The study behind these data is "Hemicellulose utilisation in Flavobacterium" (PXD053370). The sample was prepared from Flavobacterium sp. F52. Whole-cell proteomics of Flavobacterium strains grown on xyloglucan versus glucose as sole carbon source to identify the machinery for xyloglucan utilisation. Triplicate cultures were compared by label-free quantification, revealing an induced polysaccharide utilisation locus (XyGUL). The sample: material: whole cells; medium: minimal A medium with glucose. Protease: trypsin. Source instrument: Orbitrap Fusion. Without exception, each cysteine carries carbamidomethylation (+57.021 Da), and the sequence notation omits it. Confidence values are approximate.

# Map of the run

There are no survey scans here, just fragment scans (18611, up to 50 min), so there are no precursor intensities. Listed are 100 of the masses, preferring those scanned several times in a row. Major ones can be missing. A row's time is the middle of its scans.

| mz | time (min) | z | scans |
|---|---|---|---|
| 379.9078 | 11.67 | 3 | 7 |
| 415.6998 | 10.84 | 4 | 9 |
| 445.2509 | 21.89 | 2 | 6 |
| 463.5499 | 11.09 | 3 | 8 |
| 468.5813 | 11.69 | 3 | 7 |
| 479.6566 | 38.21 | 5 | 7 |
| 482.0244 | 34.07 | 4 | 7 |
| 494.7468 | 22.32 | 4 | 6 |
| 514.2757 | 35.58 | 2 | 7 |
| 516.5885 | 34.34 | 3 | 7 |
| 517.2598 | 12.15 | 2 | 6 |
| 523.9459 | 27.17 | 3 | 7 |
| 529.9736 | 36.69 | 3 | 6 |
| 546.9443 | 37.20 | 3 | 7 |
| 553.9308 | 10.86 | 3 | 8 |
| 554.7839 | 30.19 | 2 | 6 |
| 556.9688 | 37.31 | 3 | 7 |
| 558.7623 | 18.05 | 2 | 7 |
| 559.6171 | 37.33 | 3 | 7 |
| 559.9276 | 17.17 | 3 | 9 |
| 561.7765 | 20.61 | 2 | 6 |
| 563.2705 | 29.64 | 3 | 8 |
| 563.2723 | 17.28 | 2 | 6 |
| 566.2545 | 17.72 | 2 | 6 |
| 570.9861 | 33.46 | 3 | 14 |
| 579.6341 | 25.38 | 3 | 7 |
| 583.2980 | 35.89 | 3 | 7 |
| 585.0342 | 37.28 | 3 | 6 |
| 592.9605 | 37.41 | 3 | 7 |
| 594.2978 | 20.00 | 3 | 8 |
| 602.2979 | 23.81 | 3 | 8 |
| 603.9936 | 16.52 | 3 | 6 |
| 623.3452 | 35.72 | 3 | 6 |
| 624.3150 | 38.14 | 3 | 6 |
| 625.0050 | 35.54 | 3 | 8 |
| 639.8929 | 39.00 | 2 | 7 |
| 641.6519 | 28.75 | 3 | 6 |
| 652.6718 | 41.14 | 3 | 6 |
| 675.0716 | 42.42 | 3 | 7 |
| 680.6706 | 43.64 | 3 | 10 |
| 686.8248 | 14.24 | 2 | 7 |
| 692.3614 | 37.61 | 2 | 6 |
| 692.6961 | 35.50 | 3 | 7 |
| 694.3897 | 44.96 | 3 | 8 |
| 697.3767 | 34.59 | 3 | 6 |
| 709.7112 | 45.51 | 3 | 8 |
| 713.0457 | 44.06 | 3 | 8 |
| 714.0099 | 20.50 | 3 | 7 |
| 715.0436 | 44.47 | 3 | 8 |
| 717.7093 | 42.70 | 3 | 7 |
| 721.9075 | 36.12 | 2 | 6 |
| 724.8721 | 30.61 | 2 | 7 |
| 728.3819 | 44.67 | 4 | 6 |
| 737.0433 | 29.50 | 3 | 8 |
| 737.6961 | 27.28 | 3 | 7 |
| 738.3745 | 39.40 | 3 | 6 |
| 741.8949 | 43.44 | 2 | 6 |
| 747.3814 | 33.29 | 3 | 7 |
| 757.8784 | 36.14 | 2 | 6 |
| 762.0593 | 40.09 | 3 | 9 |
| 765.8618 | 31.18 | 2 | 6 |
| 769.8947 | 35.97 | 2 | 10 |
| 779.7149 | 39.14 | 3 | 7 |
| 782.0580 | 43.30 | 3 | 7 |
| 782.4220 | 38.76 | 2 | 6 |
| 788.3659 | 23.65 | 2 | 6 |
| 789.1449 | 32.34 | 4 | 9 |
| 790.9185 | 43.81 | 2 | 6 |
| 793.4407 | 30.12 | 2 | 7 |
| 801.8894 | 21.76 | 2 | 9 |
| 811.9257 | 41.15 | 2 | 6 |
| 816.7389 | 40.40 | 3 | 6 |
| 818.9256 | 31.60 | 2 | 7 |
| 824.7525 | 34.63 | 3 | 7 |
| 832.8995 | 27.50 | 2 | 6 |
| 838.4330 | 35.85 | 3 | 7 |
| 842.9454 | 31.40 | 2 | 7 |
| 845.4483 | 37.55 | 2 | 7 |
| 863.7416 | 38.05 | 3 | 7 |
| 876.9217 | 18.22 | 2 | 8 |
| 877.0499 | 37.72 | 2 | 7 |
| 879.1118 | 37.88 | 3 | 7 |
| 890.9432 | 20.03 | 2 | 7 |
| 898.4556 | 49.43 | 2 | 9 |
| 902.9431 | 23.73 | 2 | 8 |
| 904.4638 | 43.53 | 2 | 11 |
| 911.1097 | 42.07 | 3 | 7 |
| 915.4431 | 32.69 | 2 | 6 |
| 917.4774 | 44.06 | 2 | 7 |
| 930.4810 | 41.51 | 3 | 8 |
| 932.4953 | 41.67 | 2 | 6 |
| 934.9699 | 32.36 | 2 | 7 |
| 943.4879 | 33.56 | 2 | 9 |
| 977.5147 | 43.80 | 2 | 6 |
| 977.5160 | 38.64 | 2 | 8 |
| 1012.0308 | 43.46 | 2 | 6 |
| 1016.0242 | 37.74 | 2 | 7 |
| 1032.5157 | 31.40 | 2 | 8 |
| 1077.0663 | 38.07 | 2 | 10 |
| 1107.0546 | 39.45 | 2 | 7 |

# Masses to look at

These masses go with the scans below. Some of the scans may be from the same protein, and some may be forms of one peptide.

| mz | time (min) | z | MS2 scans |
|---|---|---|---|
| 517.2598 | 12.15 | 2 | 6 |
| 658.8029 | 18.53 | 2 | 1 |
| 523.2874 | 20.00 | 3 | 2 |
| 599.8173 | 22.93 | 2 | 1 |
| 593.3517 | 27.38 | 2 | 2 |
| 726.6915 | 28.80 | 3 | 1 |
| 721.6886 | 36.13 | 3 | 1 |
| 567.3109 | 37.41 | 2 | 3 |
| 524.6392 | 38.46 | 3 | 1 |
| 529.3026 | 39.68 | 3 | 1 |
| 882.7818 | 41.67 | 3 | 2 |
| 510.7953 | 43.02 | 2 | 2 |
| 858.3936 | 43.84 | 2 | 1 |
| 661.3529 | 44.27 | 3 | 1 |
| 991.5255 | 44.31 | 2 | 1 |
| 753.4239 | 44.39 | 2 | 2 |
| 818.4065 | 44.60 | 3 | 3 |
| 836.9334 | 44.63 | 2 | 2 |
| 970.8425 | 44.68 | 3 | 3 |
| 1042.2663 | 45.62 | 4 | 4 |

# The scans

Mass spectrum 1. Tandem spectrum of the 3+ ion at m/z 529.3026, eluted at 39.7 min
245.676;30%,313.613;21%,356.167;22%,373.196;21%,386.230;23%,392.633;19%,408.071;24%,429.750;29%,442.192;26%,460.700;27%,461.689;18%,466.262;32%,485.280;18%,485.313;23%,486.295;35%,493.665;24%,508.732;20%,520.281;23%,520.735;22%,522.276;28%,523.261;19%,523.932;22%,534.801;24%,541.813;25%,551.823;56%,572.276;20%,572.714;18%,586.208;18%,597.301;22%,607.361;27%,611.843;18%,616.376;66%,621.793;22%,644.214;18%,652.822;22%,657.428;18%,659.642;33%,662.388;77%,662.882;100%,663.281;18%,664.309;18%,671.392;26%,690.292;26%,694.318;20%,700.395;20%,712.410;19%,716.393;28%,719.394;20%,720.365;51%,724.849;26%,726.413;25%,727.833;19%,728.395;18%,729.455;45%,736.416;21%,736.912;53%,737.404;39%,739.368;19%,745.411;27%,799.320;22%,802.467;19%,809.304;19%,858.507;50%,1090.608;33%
Leading candidate: IMQIEIEIEAIKR
Chance of being right: 50%
Next best: IMQLEIEIEAIKR (50%)
The I/L forms fit the peaks equally well.
Peak assignments (first sequence):
- y(11)-NH3²⁺, 662.882
- y(11)-H2O²⁺, 662.388
- y(5), 616.376
- y(12)²⁺, 736.912
- y(7), 858.507
- y(6), 729.455
- y(8)²⁺, 486.295
- y(7)²⁺, 429.750
- y(10)²⁺, 607.361
- y(11)²⁺, 671.392
- y(9)-H2O²⁺, 541.813
- b(3)-NH3, 356.167
- b(5)-H2O, 597.301
- b(3), 373.196
- b(6), 728.395

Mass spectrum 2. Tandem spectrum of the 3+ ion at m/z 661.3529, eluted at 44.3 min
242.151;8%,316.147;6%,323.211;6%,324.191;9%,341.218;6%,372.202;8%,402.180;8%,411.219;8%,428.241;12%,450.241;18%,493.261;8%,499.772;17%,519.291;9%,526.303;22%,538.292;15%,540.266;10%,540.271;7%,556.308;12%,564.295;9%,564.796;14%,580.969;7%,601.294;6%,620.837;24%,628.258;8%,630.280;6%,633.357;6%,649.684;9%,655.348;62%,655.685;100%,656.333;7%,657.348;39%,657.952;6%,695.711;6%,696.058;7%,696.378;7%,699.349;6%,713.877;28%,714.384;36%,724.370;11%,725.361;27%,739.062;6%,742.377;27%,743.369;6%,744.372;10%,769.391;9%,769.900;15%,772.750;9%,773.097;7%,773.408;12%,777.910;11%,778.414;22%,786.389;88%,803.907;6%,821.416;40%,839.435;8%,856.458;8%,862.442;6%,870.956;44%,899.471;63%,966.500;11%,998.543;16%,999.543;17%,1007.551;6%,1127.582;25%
Leading candidate: NIVTQWLEVIEMTHLR
Chance of being right: 99%
Next best: none
Peak assignments:
- prec-NH3³⁺, 655.685
- y(6), 786.389
- y(7), 899.471
- prec-H2O³⁺, 655.348
- y(5), 657.348
- y(11)²⁺+i, 714.384
- y(11)²⁺, 713.877
- b(6)-NH3, 725.361
- y(9), 1127.582
- y(10)²⁺, 620.837
- y(4), 526.303
- y(7)²⁺, 450.241
- y(8)+i, 999.543
- y(8)²⁺, 499.772
- y(8), 998.543
- b(5)-H2O, 538.292
- b(5), 556.308
- b(6)-H2O, 724.370
- y(12)²⁺, 777.910
- b(8)-H2O, 966.500
- y(9)²⁺, 564.295
- y(12)-NH3²⁺, 769.391
- b(4)-NH3, 411.219

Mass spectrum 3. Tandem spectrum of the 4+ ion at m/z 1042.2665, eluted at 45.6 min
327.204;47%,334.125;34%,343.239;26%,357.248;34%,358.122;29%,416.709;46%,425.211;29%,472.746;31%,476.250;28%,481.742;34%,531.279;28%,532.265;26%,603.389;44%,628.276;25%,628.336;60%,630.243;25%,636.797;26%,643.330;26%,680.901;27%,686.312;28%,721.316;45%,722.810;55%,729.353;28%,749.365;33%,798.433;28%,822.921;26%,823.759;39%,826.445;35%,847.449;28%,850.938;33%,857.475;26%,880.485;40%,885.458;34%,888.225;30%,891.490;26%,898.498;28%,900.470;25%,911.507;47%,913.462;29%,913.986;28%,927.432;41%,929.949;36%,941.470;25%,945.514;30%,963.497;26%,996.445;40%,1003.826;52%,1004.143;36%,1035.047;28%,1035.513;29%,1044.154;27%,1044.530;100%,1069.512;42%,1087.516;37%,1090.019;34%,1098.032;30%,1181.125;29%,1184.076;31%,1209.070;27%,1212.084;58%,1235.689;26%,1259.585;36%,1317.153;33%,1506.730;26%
Leading candidate: none found

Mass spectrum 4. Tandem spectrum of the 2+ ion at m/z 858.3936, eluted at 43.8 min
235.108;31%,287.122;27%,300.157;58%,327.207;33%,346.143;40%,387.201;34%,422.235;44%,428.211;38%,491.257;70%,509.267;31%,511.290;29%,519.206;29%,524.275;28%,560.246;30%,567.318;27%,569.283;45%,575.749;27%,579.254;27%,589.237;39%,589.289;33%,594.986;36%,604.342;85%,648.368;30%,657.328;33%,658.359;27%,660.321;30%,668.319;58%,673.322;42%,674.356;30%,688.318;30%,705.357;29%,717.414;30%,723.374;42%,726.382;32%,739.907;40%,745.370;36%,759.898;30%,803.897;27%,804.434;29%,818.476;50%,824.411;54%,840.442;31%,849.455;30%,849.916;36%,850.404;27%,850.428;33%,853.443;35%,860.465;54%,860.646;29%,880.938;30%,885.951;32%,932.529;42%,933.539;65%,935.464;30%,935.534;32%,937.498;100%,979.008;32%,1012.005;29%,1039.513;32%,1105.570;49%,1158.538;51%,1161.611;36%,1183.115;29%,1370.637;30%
Leading candidate: DMVAEMDAFNAVFQK
Chance of being right: 90%
Next best: none
Peak assignments:
- y(3), 422.235
- b(3), 346.143
- y(7), 853.443
- y(9), 1039.513
- y(12), 1370.637

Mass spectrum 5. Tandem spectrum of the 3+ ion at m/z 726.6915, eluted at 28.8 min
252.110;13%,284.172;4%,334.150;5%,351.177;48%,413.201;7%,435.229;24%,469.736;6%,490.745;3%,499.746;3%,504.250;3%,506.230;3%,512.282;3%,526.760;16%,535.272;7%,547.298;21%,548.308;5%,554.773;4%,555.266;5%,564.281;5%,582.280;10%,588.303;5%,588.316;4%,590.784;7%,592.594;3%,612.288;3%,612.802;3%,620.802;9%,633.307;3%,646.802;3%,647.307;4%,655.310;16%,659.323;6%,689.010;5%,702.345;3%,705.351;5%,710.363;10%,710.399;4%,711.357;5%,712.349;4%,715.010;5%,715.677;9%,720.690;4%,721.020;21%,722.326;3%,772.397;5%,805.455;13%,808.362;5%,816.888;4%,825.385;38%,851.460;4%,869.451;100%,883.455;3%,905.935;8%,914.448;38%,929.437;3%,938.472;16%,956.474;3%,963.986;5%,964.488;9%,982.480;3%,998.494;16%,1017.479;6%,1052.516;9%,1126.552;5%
Leading candidate: NHVPVYDLNQEPLM(ox)DIHK
Chance of being right: 99%
Next best: none
Peak assignments:
- y(7), 869.451
- b(3), 351.177
- y(15)²⁺, 914.448
- b(7), 825.385
- y(7)²⁺, 435.229
- b(5), 547.298
- prec-NH3³⁺, 721.020
- b(8), 938.472
- b(9)²⁺, 526.760
- y(8), 998.494
- b(11)²⁺, 655.310
- b(2), 252.110
- y(7)-CH4SO, 805.455
- b(6), 710.363
- b(10)-NH3²⁺, 582.280
- y(16)²⁺+i, 964.488
- b(9), 1052.516
- y(10)²⁺, 620.802
- y(15)-NH3²⁺, 905.935
- b(7)²⁺, 413.201
- b(10)²⁺, 590.784
- y(5), 659.323
- b(8)²⁺, 469.736
- int. PVYDL, 588.303
- y(16)²⁺, 963.986
- y(9), 1126.552
- b(3)-NH3, 334.150
- y(9)-NH3²⁺, 555.266
- b(7)-NH3, 808.362
- y(6), 772.397
- y(2), 284.172
- prec-H2O³⁺, 720.690
- b(11)-NH3²⁺+i, 647.307
- y(9)-H2O²⁺, 554.773
- y(10)-NH3²⁺, 612.288
- int. PVYDLN, 702.345
- b(11)-NH3²⁺, 646.802
- y(8)-H2O²⁺, 490.745
- y(4), 512.282
- y(8)²⁺, 499.746

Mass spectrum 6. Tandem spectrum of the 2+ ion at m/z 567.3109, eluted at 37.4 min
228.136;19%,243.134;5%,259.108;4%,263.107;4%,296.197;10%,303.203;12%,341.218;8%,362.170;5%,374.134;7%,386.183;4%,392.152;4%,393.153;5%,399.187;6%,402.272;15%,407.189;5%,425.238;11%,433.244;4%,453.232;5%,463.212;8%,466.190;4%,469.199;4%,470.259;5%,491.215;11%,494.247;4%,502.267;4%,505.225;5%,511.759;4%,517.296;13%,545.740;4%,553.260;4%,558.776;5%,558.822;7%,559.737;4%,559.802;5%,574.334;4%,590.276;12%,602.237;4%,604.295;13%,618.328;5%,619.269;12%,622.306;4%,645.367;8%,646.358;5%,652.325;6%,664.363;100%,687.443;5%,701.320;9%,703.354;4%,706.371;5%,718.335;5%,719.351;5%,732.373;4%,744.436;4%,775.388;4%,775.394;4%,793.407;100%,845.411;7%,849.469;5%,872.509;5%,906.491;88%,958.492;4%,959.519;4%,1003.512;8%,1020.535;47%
Leading candidate: INLEFDVVGK
Chance of being right: 99%
Next best: none
Peak assignments:
- y(7), 793.407
- y(6), 664.363
- y(8), 906.491
- y(9), 1020.535
- b(2), 228.136
- y(4), 402.272
- y(5), 517.296
- y(3), 303.203
- int. EFDV, 491.215
- y(9)-NH3, 1003.512
- b(3), 341.218
- y(6)-H2O, 646.358
- int. LEFD, 505.225
- b(4), 470.259
- b(4)-NH3, 453.232
- int. LE, 243.134
- int. FDV, 362.170
- y(7)-H2O, 775.394

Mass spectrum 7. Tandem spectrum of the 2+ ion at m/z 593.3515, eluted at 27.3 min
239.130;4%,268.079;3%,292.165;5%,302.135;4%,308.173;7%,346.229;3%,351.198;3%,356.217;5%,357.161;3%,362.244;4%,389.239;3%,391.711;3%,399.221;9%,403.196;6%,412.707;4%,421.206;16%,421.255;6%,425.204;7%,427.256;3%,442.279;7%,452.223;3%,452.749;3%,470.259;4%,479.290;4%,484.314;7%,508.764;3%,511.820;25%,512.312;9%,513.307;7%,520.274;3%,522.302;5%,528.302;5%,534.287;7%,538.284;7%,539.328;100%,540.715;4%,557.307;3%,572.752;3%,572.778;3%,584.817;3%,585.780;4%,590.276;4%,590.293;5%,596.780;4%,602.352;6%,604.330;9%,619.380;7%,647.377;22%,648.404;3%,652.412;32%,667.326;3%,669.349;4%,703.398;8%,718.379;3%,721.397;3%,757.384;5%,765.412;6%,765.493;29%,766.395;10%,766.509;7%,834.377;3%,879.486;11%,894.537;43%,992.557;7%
Leading candidate: YKELLPPGIR
Chance of being right: 99%
Next best: none
Peak assignments:
- y(5), 539.328
- y(8), 894.537
- y(6), 652.412
- y(7), 765.493
- y(9)²⁺, 511.820
- b(5), 647.377
- b(3), 421.206
- b(4), 534.287
- int. KELL, 484.314
- y(4), 442.279
- a(5), 619.380
- b(3)-H2O, 403.196
- b(2), 292.165
- int. ELL, 356.217
- y(5)-NH3, 522.302
Likely co-fragmented peptide: GHIIVELDYK (2+, m/z 593.82): b(3) 308.173, b(4) 421.255, y(3) 425.204, y(4) 538.284, y(5) 667.326, y(6) 766.395, y(8) 992.557

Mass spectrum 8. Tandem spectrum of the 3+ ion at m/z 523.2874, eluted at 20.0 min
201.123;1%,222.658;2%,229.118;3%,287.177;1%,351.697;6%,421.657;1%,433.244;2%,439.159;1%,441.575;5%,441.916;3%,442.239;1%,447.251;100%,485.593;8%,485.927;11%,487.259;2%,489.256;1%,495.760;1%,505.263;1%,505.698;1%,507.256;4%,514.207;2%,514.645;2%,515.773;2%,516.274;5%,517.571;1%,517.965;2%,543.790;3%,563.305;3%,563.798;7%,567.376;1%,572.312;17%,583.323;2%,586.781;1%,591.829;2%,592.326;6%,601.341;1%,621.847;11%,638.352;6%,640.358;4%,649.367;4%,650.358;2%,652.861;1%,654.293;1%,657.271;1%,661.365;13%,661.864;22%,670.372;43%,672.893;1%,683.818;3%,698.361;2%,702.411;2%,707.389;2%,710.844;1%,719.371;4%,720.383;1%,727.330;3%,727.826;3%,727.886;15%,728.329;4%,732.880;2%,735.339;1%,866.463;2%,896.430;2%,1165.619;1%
Leading candidate: LDPVIGRDEEIRR
Chance of being right: 99%
Next best: none
Peak assignments:
- y(11)³⁺, 447.251
- y(11)²⁺, 670.372
- y(11)-NH3²⁺, 661.864
- y(9)²⁺, 572.312
- y(12)²⁺, 727.886
- y(11)-H2O²⁺, 661.365
- y(12)³⁺+i, 485.927
- y(10)²⁺, 621.847
- y(12)³⁺, 485.593
- y(9)-NH3²⁺, 563.798
- y(5)²⁺, 351.697
- y(8)-NH3²⁺, 507.256
- y(12)-NH3²⁺, 719.371
- y(9)-H2O²⁺, 563.305
- b(2), 229.118
- b(8), 866.463
- y(3)²⁺, 222.658
- y(7)²⁺, 487.259
- y(8)²⁺, 515.773
- y(4)²⁺, 287.177
- int. IGRD, 442.239
- a(2), 201.123
- b(9)-H2O²⁺, 489.256

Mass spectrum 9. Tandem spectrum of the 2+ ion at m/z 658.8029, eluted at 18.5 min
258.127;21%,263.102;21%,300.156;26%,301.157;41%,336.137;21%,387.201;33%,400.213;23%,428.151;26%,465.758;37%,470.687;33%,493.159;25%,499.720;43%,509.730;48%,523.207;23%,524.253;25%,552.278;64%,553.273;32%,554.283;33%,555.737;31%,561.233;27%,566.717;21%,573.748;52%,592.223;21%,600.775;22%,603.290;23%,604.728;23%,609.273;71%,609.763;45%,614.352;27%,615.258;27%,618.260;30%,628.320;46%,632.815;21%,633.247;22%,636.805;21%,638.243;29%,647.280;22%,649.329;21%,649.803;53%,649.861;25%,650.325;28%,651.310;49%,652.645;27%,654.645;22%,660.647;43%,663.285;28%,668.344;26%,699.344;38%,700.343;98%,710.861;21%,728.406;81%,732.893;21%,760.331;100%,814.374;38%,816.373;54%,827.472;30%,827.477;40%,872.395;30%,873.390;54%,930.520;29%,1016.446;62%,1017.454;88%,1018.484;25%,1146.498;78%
Leading candidate: unknown

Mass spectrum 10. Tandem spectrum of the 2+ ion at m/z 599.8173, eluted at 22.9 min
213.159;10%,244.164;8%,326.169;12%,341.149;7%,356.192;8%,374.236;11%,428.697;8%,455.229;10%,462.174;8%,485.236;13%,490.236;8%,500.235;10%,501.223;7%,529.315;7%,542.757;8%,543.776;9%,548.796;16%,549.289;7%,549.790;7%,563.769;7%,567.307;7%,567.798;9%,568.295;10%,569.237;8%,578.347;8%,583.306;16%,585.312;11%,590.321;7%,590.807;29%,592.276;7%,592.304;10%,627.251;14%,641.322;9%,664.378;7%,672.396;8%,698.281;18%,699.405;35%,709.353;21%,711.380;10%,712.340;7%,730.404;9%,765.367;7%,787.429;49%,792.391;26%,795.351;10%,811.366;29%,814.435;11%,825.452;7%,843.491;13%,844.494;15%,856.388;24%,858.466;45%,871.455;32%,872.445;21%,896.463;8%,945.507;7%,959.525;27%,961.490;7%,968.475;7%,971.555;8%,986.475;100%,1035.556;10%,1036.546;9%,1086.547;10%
Leading candidate: IVDGDVPENLK
Chance of being right: 99%
Next best: none
Peak assignments:
- y(9), 986.475
- y(6), 699.405
- y(8), 871.455
- prec-H2O²⁺, 590.807
- y(5)-NH3, 583.306
- y(9)-NH3²⁺, 485.236
- int. VPE, 326.169
- y(7), 814.435
- y(3), 374.236
- b(5), 500.235
- b(2), 213.159
- y(9)-H2O, 968.475

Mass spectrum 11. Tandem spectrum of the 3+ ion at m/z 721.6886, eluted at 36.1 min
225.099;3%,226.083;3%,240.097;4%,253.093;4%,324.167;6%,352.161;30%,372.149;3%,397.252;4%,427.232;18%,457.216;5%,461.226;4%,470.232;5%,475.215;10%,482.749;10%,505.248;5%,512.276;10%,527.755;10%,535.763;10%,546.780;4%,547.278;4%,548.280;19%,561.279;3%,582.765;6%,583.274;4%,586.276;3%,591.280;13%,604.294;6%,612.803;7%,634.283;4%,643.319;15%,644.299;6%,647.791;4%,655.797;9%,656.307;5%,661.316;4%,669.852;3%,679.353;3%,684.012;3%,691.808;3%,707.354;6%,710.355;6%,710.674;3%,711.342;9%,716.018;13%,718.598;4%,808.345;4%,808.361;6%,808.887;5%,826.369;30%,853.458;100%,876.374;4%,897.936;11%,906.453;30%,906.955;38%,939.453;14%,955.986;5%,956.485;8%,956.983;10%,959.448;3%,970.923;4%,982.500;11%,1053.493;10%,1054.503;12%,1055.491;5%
Leading candidate: N(deam)HVPVYDLNQEPLMDIHK
Chance of being right: 99%
Next best: none
Peak assignments:
- y(7), 853.458
- y(15)²⁺+i, 906.955
- b(7), 826.369
- y(15)²⁺, 906.453
- b(3), 352.161
- b(5), 548.280
- y(7)²⁺, 427.232
- y(5), 643.319
- b(8), 939.453
- b(10)²⁺, 591.280
- prec-NH3³⁺, 716.018
- b(9)+i, 1054.503
- y(8), 982.500
- y(15)-NH3²⁺, 897.936
- y(8)-H2O²⁺, 482.749
- int. PVYD, 475.215
- y(16)²⁺+2i, 956.983
- b(9), 1053.493
- y(4), 512.276
- b(6), 711.342
- b(11)²⁺, 655.797
- y(16)²⁺+i, 956.485
- y(10)²⁺, 612.803
- b(10)-NH3²⁺, 582.765
- int. PLMDIH, 707.354
- b(7)-H2O, 808.361
- y(10)-NH3²⁺, 604.294
- a(3), 324.167
- b(8)²⁺, 470.232
- y(16)²⁺, 955.986
- b(2), 253.093
- y(9)-H2O²⁺+i, 547.278
- b(8)-H2O²⁺, 461.226
- y(9)-H2O²⁺, 546.780
- y(3), 397.252
- a(2), 225.099
- int. NQE, 372.149

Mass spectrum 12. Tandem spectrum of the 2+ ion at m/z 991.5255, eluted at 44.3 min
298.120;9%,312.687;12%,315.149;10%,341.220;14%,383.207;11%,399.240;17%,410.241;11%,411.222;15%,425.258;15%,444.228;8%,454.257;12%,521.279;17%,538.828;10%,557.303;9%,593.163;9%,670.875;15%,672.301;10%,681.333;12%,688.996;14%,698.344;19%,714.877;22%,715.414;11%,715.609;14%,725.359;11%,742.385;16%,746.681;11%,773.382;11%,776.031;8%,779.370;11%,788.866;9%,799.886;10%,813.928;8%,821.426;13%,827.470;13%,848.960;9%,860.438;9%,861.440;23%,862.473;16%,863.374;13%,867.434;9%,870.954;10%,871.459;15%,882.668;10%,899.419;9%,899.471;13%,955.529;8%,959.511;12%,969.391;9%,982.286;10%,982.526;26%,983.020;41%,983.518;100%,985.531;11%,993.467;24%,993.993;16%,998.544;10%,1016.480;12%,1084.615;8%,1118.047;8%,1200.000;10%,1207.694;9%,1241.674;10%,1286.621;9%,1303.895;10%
Leading candidate: NIVTQWLEVIEMTHLR
Chance of being right: 90%
Next best: none
Peak assignments:
- prec-NH3²⁺, 983.020
- prec-H2O²⁺, 982.526
- b(6), 742.385
- b(4)-NH3, 411.222
- y(3), 425.258
- y(7), 899.471
- b(4)-H2O, 410.241
- b(6)-NH3, 725.359
- y(8), 998.544

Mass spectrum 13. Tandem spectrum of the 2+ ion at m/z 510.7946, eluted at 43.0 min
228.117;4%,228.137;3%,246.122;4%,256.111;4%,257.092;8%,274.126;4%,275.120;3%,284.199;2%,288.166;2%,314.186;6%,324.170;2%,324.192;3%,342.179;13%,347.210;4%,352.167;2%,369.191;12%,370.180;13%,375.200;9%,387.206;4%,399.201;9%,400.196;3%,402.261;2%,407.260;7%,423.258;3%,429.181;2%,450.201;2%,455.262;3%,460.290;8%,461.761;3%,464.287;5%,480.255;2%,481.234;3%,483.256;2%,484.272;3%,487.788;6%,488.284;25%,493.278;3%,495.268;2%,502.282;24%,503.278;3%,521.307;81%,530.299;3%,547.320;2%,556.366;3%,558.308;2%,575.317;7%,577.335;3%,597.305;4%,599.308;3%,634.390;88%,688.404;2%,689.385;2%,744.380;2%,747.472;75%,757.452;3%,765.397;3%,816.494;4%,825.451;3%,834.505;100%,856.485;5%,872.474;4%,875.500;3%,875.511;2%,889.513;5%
Leading candidate: WSLIGGFLK
Chance of being right: 99%
Next best: none
Peak assignments:
- y(8), 834.505
- y(6), 634.390
- y(5), 521.307
- y(7), 747.472
- prec-NH3²⁺, 502.282
- b(3)-H2O, 369.191
- int. IGGF, 375.200
- y(3), 407.260
- y(4), 464.287
- b(2)-H2O, 256.111
- y(8)-H2O, 816.494
- a(2), 246.122
- b(3), 387.206

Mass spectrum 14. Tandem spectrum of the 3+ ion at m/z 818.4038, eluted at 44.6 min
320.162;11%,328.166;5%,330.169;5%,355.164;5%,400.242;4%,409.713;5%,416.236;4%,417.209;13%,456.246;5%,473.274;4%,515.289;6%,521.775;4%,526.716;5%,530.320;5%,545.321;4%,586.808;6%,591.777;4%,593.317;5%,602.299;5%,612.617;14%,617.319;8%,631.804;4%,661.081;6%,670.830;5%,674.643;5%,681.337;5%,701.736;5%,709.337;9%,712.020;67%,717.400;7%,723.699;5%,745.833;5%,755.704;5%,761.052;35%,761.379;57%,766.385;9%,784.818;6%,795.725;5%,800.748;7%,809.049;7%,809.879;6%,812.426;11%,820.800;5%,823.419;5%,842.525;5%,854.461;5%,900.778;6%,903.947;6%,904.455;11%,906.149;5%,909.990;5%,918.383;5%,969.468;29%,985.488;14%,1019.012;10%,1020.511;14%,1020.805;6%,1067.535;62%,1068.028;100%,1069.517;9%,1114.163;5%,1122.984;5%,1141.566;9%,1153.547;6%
Leading candidate: TAFPVMYLLHGAYGHFSDWLK
Chance of being right: 90%
Next best: none
Peak assignments:
- y(18)²⁺+i, 1068.028
- y(18)³⁺, 712.020
- y(18)²⁺, 1067.535
- b(14)²⁺, 761.379
- y(16)²⁺, 969.468
- b(4), 417.209
- b(3), 320.162
- y(15)²⁺+i, 904.455
- y(17)²⁺, 1019.012
- y(12)²⁺, 709.337
- int. PVMYLL, 717.400
- y(15)²⁺, 903.947
- int. PVM, 328.166
- y(11)-H2O²⁺, 631.804

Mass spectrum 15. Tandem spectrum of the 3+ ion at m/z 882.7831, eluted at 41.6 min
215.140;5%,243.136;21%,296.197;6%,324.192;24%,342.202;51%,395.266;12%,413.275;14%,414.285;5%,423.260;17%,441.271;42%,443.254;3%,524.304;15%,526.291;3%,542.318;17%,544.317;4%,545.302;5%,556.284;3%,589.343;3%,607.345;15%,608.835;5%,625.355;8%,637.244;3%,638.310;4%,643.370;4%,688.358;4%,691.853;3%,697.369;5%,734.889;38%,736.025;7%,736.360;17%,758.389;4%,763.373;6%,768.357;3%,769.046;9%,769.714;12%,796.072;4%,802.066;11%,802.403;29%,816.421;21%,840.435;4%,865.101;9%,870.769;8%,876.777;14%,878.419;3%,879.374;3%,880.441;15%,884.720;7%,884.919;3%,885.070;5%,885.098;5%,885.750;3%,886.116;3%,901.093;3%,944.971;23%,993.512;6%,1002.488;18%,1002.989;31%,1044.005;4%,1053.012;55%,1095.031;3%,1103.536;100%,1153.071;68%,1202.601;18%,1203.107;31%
Leading candidate: ELVVTTDEQYPQHILIEFTQDK
Chance of being right: 99%
Next best: none
Peak assignments:
- y(18)²⁺, 1103.536
- y(19)²⁺, 1153.071
- y(17)²⁺, 1053.012
- b(3), 342.202
- b(4), 441.271
- y(12)²⁺, 734.889
- y(16)²⁺+i, 1002.989
- y(20)²⁺+i, 1203.107
- b(3)-H2O, 324.192
- y(15)²⁺, 944.971
- b(2), 243.136
- y(13)²⁺, 816.421
- y(20)²⁺, 1202.601
- y(16)²⁺, 1002.488
- b(5), 542.318
- b(4)-H2O, 423.260
- b(5)-H2O, 524.304
- y(7), 880.441
- prec-H2O³⁺, 876.777
- a(4), 413.275
- y(19)³⁺, 769.046
- b(6)-H2O, 625.355
- y(8), 993.512
- y(9)-NH3²⁺, 545.302
- a(2), 215.140
- b(6), 643.370
- y(17)-H2O²⁺, 1044.005
- b(7), 758.389
- y(5), 638.310
- int. PQHIL, 589.343
- y(18)-NH3²⁺, 1095.031

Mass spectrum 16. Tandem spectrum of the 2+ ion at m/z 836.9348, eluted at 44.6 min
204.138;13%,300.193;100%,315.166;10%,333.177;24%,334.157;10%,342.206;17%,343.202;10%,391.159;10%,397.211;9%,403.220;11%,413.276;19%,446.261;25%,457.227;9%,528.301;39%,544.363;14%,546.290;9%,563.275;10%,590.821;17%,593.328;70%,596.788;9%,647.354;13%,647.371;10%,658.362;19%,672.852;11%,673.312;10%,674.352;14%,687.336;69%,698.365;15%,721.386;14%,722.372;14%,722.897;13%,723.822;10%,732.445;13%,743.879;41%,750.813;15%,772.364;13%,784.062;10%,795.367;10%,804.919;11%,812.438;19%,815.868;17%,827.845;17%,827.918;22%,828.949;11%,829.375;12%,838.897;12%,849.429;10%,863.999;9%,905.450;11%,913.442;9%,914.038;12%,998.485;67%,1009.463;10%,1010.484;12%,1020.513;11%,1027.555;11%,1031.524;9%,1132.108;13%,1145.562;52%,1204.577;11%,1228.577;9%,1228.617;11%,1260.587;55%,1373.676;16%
Leading candidate: SVILDFYNQFLEGK
Chance of being right: 99%
Next best: none
Peak assignments:
- b(3), 300.193
- y(5), 593.328
- y(11)²⁺, 687.336
- y(8), 998.485
- y(10), 1260.587
- y(9), 1145.562
- y(12)²⁺, 743.879
- b(5), 528.301
- y(4), 446.261
- y(3), 333.177
- prec-H2O²⁺, 827.918
- b(4), 413.276
- y(11), 1373.676
- y(6), 721.386
- y(2), 204.138
- y(3)-H2O, 315.166

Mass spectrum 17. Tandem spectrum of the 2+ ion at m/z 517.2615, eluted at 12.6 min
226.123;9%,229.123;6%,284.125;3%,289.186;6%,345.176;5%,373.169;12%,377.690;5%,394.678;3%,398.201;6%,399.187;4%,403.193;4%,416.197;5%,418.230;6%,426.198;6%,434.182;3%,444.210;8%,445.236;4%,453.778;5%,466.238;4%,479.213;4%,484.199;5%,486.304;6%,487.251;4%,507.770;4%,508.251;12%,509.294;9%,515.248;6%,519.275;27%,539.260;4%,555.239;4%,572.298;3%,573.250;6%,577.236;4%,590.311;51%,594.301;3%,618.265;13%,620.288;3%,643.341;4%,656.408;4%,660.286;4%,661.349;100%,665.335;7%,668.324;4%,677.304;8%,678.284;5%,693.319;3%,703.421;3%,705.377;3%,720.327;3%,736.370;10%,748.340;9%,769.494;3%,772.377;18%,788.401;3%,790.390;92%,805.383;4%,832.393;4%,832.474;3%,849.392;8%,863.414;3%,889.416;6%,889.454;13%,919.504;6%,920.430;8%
Leading candidate: GSVEAATEAAK
Chance of being right: 99%
Next best: none
Peak assignments:
- y(7), 661.349
- y(8), 790.390
- y(6), 590.311
- y(5), 519.275
- y(8)-H2O, 772.377
- y(9), 889.454
- prec-H2O²⁺, 508.251
- b(4), 373.169
- b(5), 444.210
- y(4), 418.230
- b(6), 515.248
- y(3), 289.186
- b(5)-H2O, 426.198
- a(4), 345.176
- y(9)²⁺, 445.236
- y(7)-H2O, 643.341
- a(6), 487.251
- y(6)-H2O, 572.298
Likely co-fragmented peptide: IATAGSVDDGK (2+, m/z 517.26): y(6) 620.288, y(7) 677.304, y(8) 748.340, y(9) 849.392, y(10) 920.430

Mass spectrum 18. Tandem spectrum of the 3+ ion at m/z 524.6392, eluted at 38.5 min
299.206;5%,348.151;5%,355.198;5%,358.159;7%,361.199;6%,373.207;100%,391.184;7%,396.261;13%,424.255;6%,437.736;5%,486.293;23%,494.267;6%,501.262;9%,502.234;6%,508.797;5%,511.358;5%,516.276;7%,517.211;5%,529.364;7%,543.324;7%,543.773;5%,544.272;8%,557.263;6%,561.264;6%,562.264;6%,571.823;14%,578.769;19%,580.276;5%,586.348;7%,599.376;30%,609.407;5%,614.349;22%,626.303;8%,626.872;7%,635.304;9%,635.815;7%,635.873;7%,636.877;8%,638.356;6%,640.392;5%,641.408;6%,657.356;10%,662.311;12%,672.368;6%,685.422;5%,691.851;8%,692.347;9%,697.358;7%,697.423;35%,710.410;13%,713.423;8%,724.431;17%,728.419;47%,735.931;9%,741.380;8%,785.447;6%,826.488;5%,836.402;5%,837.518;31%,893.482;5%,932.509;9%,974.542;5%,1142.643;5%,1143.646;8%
Leading candidate: TSIKPIGFELLPEK
Chance of being right: 99%
Next best: none
Peak assignments:
- y(3), 373.207
- y(6), 728.419
- b(7), 697.423
- y(5), 599.376
- y(4), 486.293
- y(10)²⁺, 571.823
- y(6)-H2O, 710.410
- int. KPIG, 396.261
- int. PIGFEL, 657.356
- y(8), 932.509
- y(13)²⁺, 735.931
- int. PIGFE, 544.272
- y(11)²⁺, 635.873
- y(11)-H2O²⁺, 626.872
- y(10), 1142.643
- y(3)-H2O, 355.198
- b(8)-H2O, 826.488

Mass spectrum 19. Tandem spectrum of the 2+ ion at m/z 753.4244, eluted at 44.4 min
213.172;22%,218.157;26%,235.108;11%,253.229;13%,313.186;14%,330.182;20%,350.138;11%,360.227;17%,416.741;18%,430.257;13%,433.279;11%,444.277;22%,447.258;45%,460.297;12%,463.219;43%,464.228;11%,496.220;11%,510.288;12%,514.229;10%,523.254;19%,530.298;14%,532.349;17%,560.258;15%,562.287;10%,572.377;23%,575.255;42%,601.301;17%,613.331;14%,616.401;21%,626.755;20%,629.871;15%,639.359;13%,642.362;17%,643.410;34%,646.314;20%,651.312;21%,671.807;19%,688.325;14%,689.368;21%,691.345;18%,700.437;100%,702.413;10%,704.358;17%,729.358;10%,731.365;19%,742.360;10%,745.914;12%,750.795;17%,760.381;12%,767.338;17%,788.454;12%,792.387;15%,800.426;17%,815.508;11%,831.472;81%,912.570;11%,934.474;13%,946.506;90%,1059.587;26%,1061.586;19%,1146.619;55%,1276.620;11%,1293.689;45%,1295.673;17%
Leading candidate: IVFSLDMGALIAGAK
Chance of being right: 99%
Next best: none
Peak assignments:
- y(8), 700.437
- y(10), 946.506
- y(9), 831.472
- y(12), 1146.619
- b(4), 447.258
- y(13), 1293.689
- int. FSLD, 463.219
- y(7), 643.410
- y(11), 1059.587
- y(6), 572.377
- b(3), 360.227
- y(11)²⁺, 530.298
- int. IAGA, 313.186
- b(9), 934.474

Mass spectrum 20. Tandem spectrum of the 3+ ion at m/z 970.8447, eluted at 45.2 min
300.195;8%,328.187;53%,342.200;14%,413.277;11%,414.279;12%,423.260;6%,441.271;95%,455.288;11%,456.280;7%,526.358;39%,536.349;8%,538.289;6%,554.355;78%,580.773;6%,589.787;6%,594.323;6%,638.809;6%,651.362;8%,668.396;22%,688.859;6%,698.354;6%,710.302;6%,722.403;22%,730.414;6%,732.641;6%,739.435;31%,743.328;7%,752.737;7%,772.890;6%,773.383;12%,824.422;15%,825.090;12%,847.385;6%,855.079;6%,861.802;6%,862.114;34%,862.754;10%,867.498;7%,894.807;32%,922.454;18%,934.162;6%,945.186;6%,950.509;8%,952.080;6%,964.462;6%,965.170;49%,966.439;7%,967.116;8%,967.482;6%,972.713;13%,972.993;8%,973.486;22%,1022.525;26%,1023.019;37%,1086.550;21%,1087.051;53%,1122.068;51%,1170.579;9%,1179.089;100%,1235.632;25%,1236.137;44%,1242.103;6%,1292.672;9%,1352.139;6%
Leading candidate: LDVLLNAQTVDALSALIHEDNAYNIGK
Chance of being right: 90%
Next best: none
Peak assignments:
- y(22)²⁺, 1179.089
- b(4), 441.271
- b(5), 554.355
- y(20)²⁺+i, 1087.051
- b(3), 328.187
- y(21)²⁺, 1122.068
- prec-NH3³⁺, 965.170
- y(23)²⁺+i, 1236.137
- a(5), 526.358
- y(19)²⁺+i, 1023.019
- y(25)³⁺, 894.807
- b(7), 739.435
- y(19)²⁺, 1022.525
- y(23)²⁺, 1235.632
- b(6), 668.396
- b(7)-NH3, 722.403
- y(20)²⁺, 1086.550
- a(4), 413.277
- y(22)-NH3²⁺, 1170.579
- a(3), 300.195
- b(5)-H2O, 536.349
- b(8), 867.498
- b(4)-H2O, 423.260
- y(14)²⁺, 772.890
- y(10)²⁺, 580.773
- y(5), 594.323

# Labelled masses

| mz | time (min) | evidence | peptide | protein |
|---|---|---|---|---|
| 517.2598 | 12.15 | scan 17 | GSVEAATEAAK | clpB |
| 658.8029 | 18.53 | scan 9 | unassigned | - |
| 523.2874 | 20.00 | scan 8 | LDPVIGRDEEIRR | clpB |
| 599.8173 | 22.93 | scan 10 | IVDGDVPENLK | clpB |
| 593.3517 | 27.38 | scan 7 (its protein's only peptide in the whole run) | YKELLPPGIR | N-acetyltransferase domain-containing protein (A0A1G5JIS6) (rests on one peptide) |
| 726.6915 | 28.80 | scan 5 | NHVPVYDLNQEPLM(ox)DIHK | - |
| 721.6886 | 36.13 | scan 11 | N(deam)HVPVYDLNQEPLMDIHK | - |
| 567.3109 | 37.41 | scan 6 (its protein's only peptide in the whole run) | INLEFDVVGK | Riboflavin synthase (A0ABY0M6B4) (rests on one peptide) |
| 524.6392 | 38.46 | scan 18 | TSIKPIGFELLPEK | NUDIX hydrolase (A0A444W216) |
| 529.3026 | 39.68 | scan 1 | IMQIEIEIEAIKR (I or L uncertain) | clpB |
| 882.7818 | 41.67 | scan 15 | ELVVTTDEQYPQHILIEFTQDK | - |
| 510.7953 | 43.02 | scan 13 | WSLIGGFLK | NUDIX hydrolase (A0A444W216) |
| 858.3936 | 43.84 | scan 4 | DMVAEMDAFNAVFQK | - |
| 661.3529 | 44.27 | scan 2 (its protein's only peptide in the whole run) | NIVTQWLEVIEMTHLR | Molybdate transport system ATP-binding protein (A0ABY0LGS9) (rests on one peptide) |
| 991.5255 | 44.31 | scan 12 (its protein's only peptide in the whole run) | NIVTQWLEVIEMTHLR | Molybdate transport system ATP-binding protein (A0ABY0LGS9) (rests on one peptide) |
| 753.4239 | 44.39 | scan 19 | IVFSLDMGALIAGAK | clpB |
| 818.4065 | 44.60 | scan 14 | TAFPVMYLLHGAYGHFSDWLK | - |
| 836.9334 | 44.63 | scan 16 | SVILDFYNQFLEGK | - |
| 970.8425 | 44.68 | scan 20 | LDVLLNAQTVDALSALIHEDNAYNIGK | lepA |
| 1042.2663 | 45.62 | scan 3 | unassigned | - |

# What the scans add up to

- Scans 1, 8, 10, 17 and 19: 5 peptides of Chaperone protein ClpB (clpB, A0ABY0LRG0, Flavobacterium anhuiense). These scans cover residues 175-187, 221-231, 234-248, 417-429 and 732-742 of its 865 residues.
- Scans 13 and 18: 2 peptides of NUDIX hydrolase (NU08_0717, A0A444W216, Flavobacterium anhuiense). These scans cover residues 43-51 and 146-159 of its 229 residues.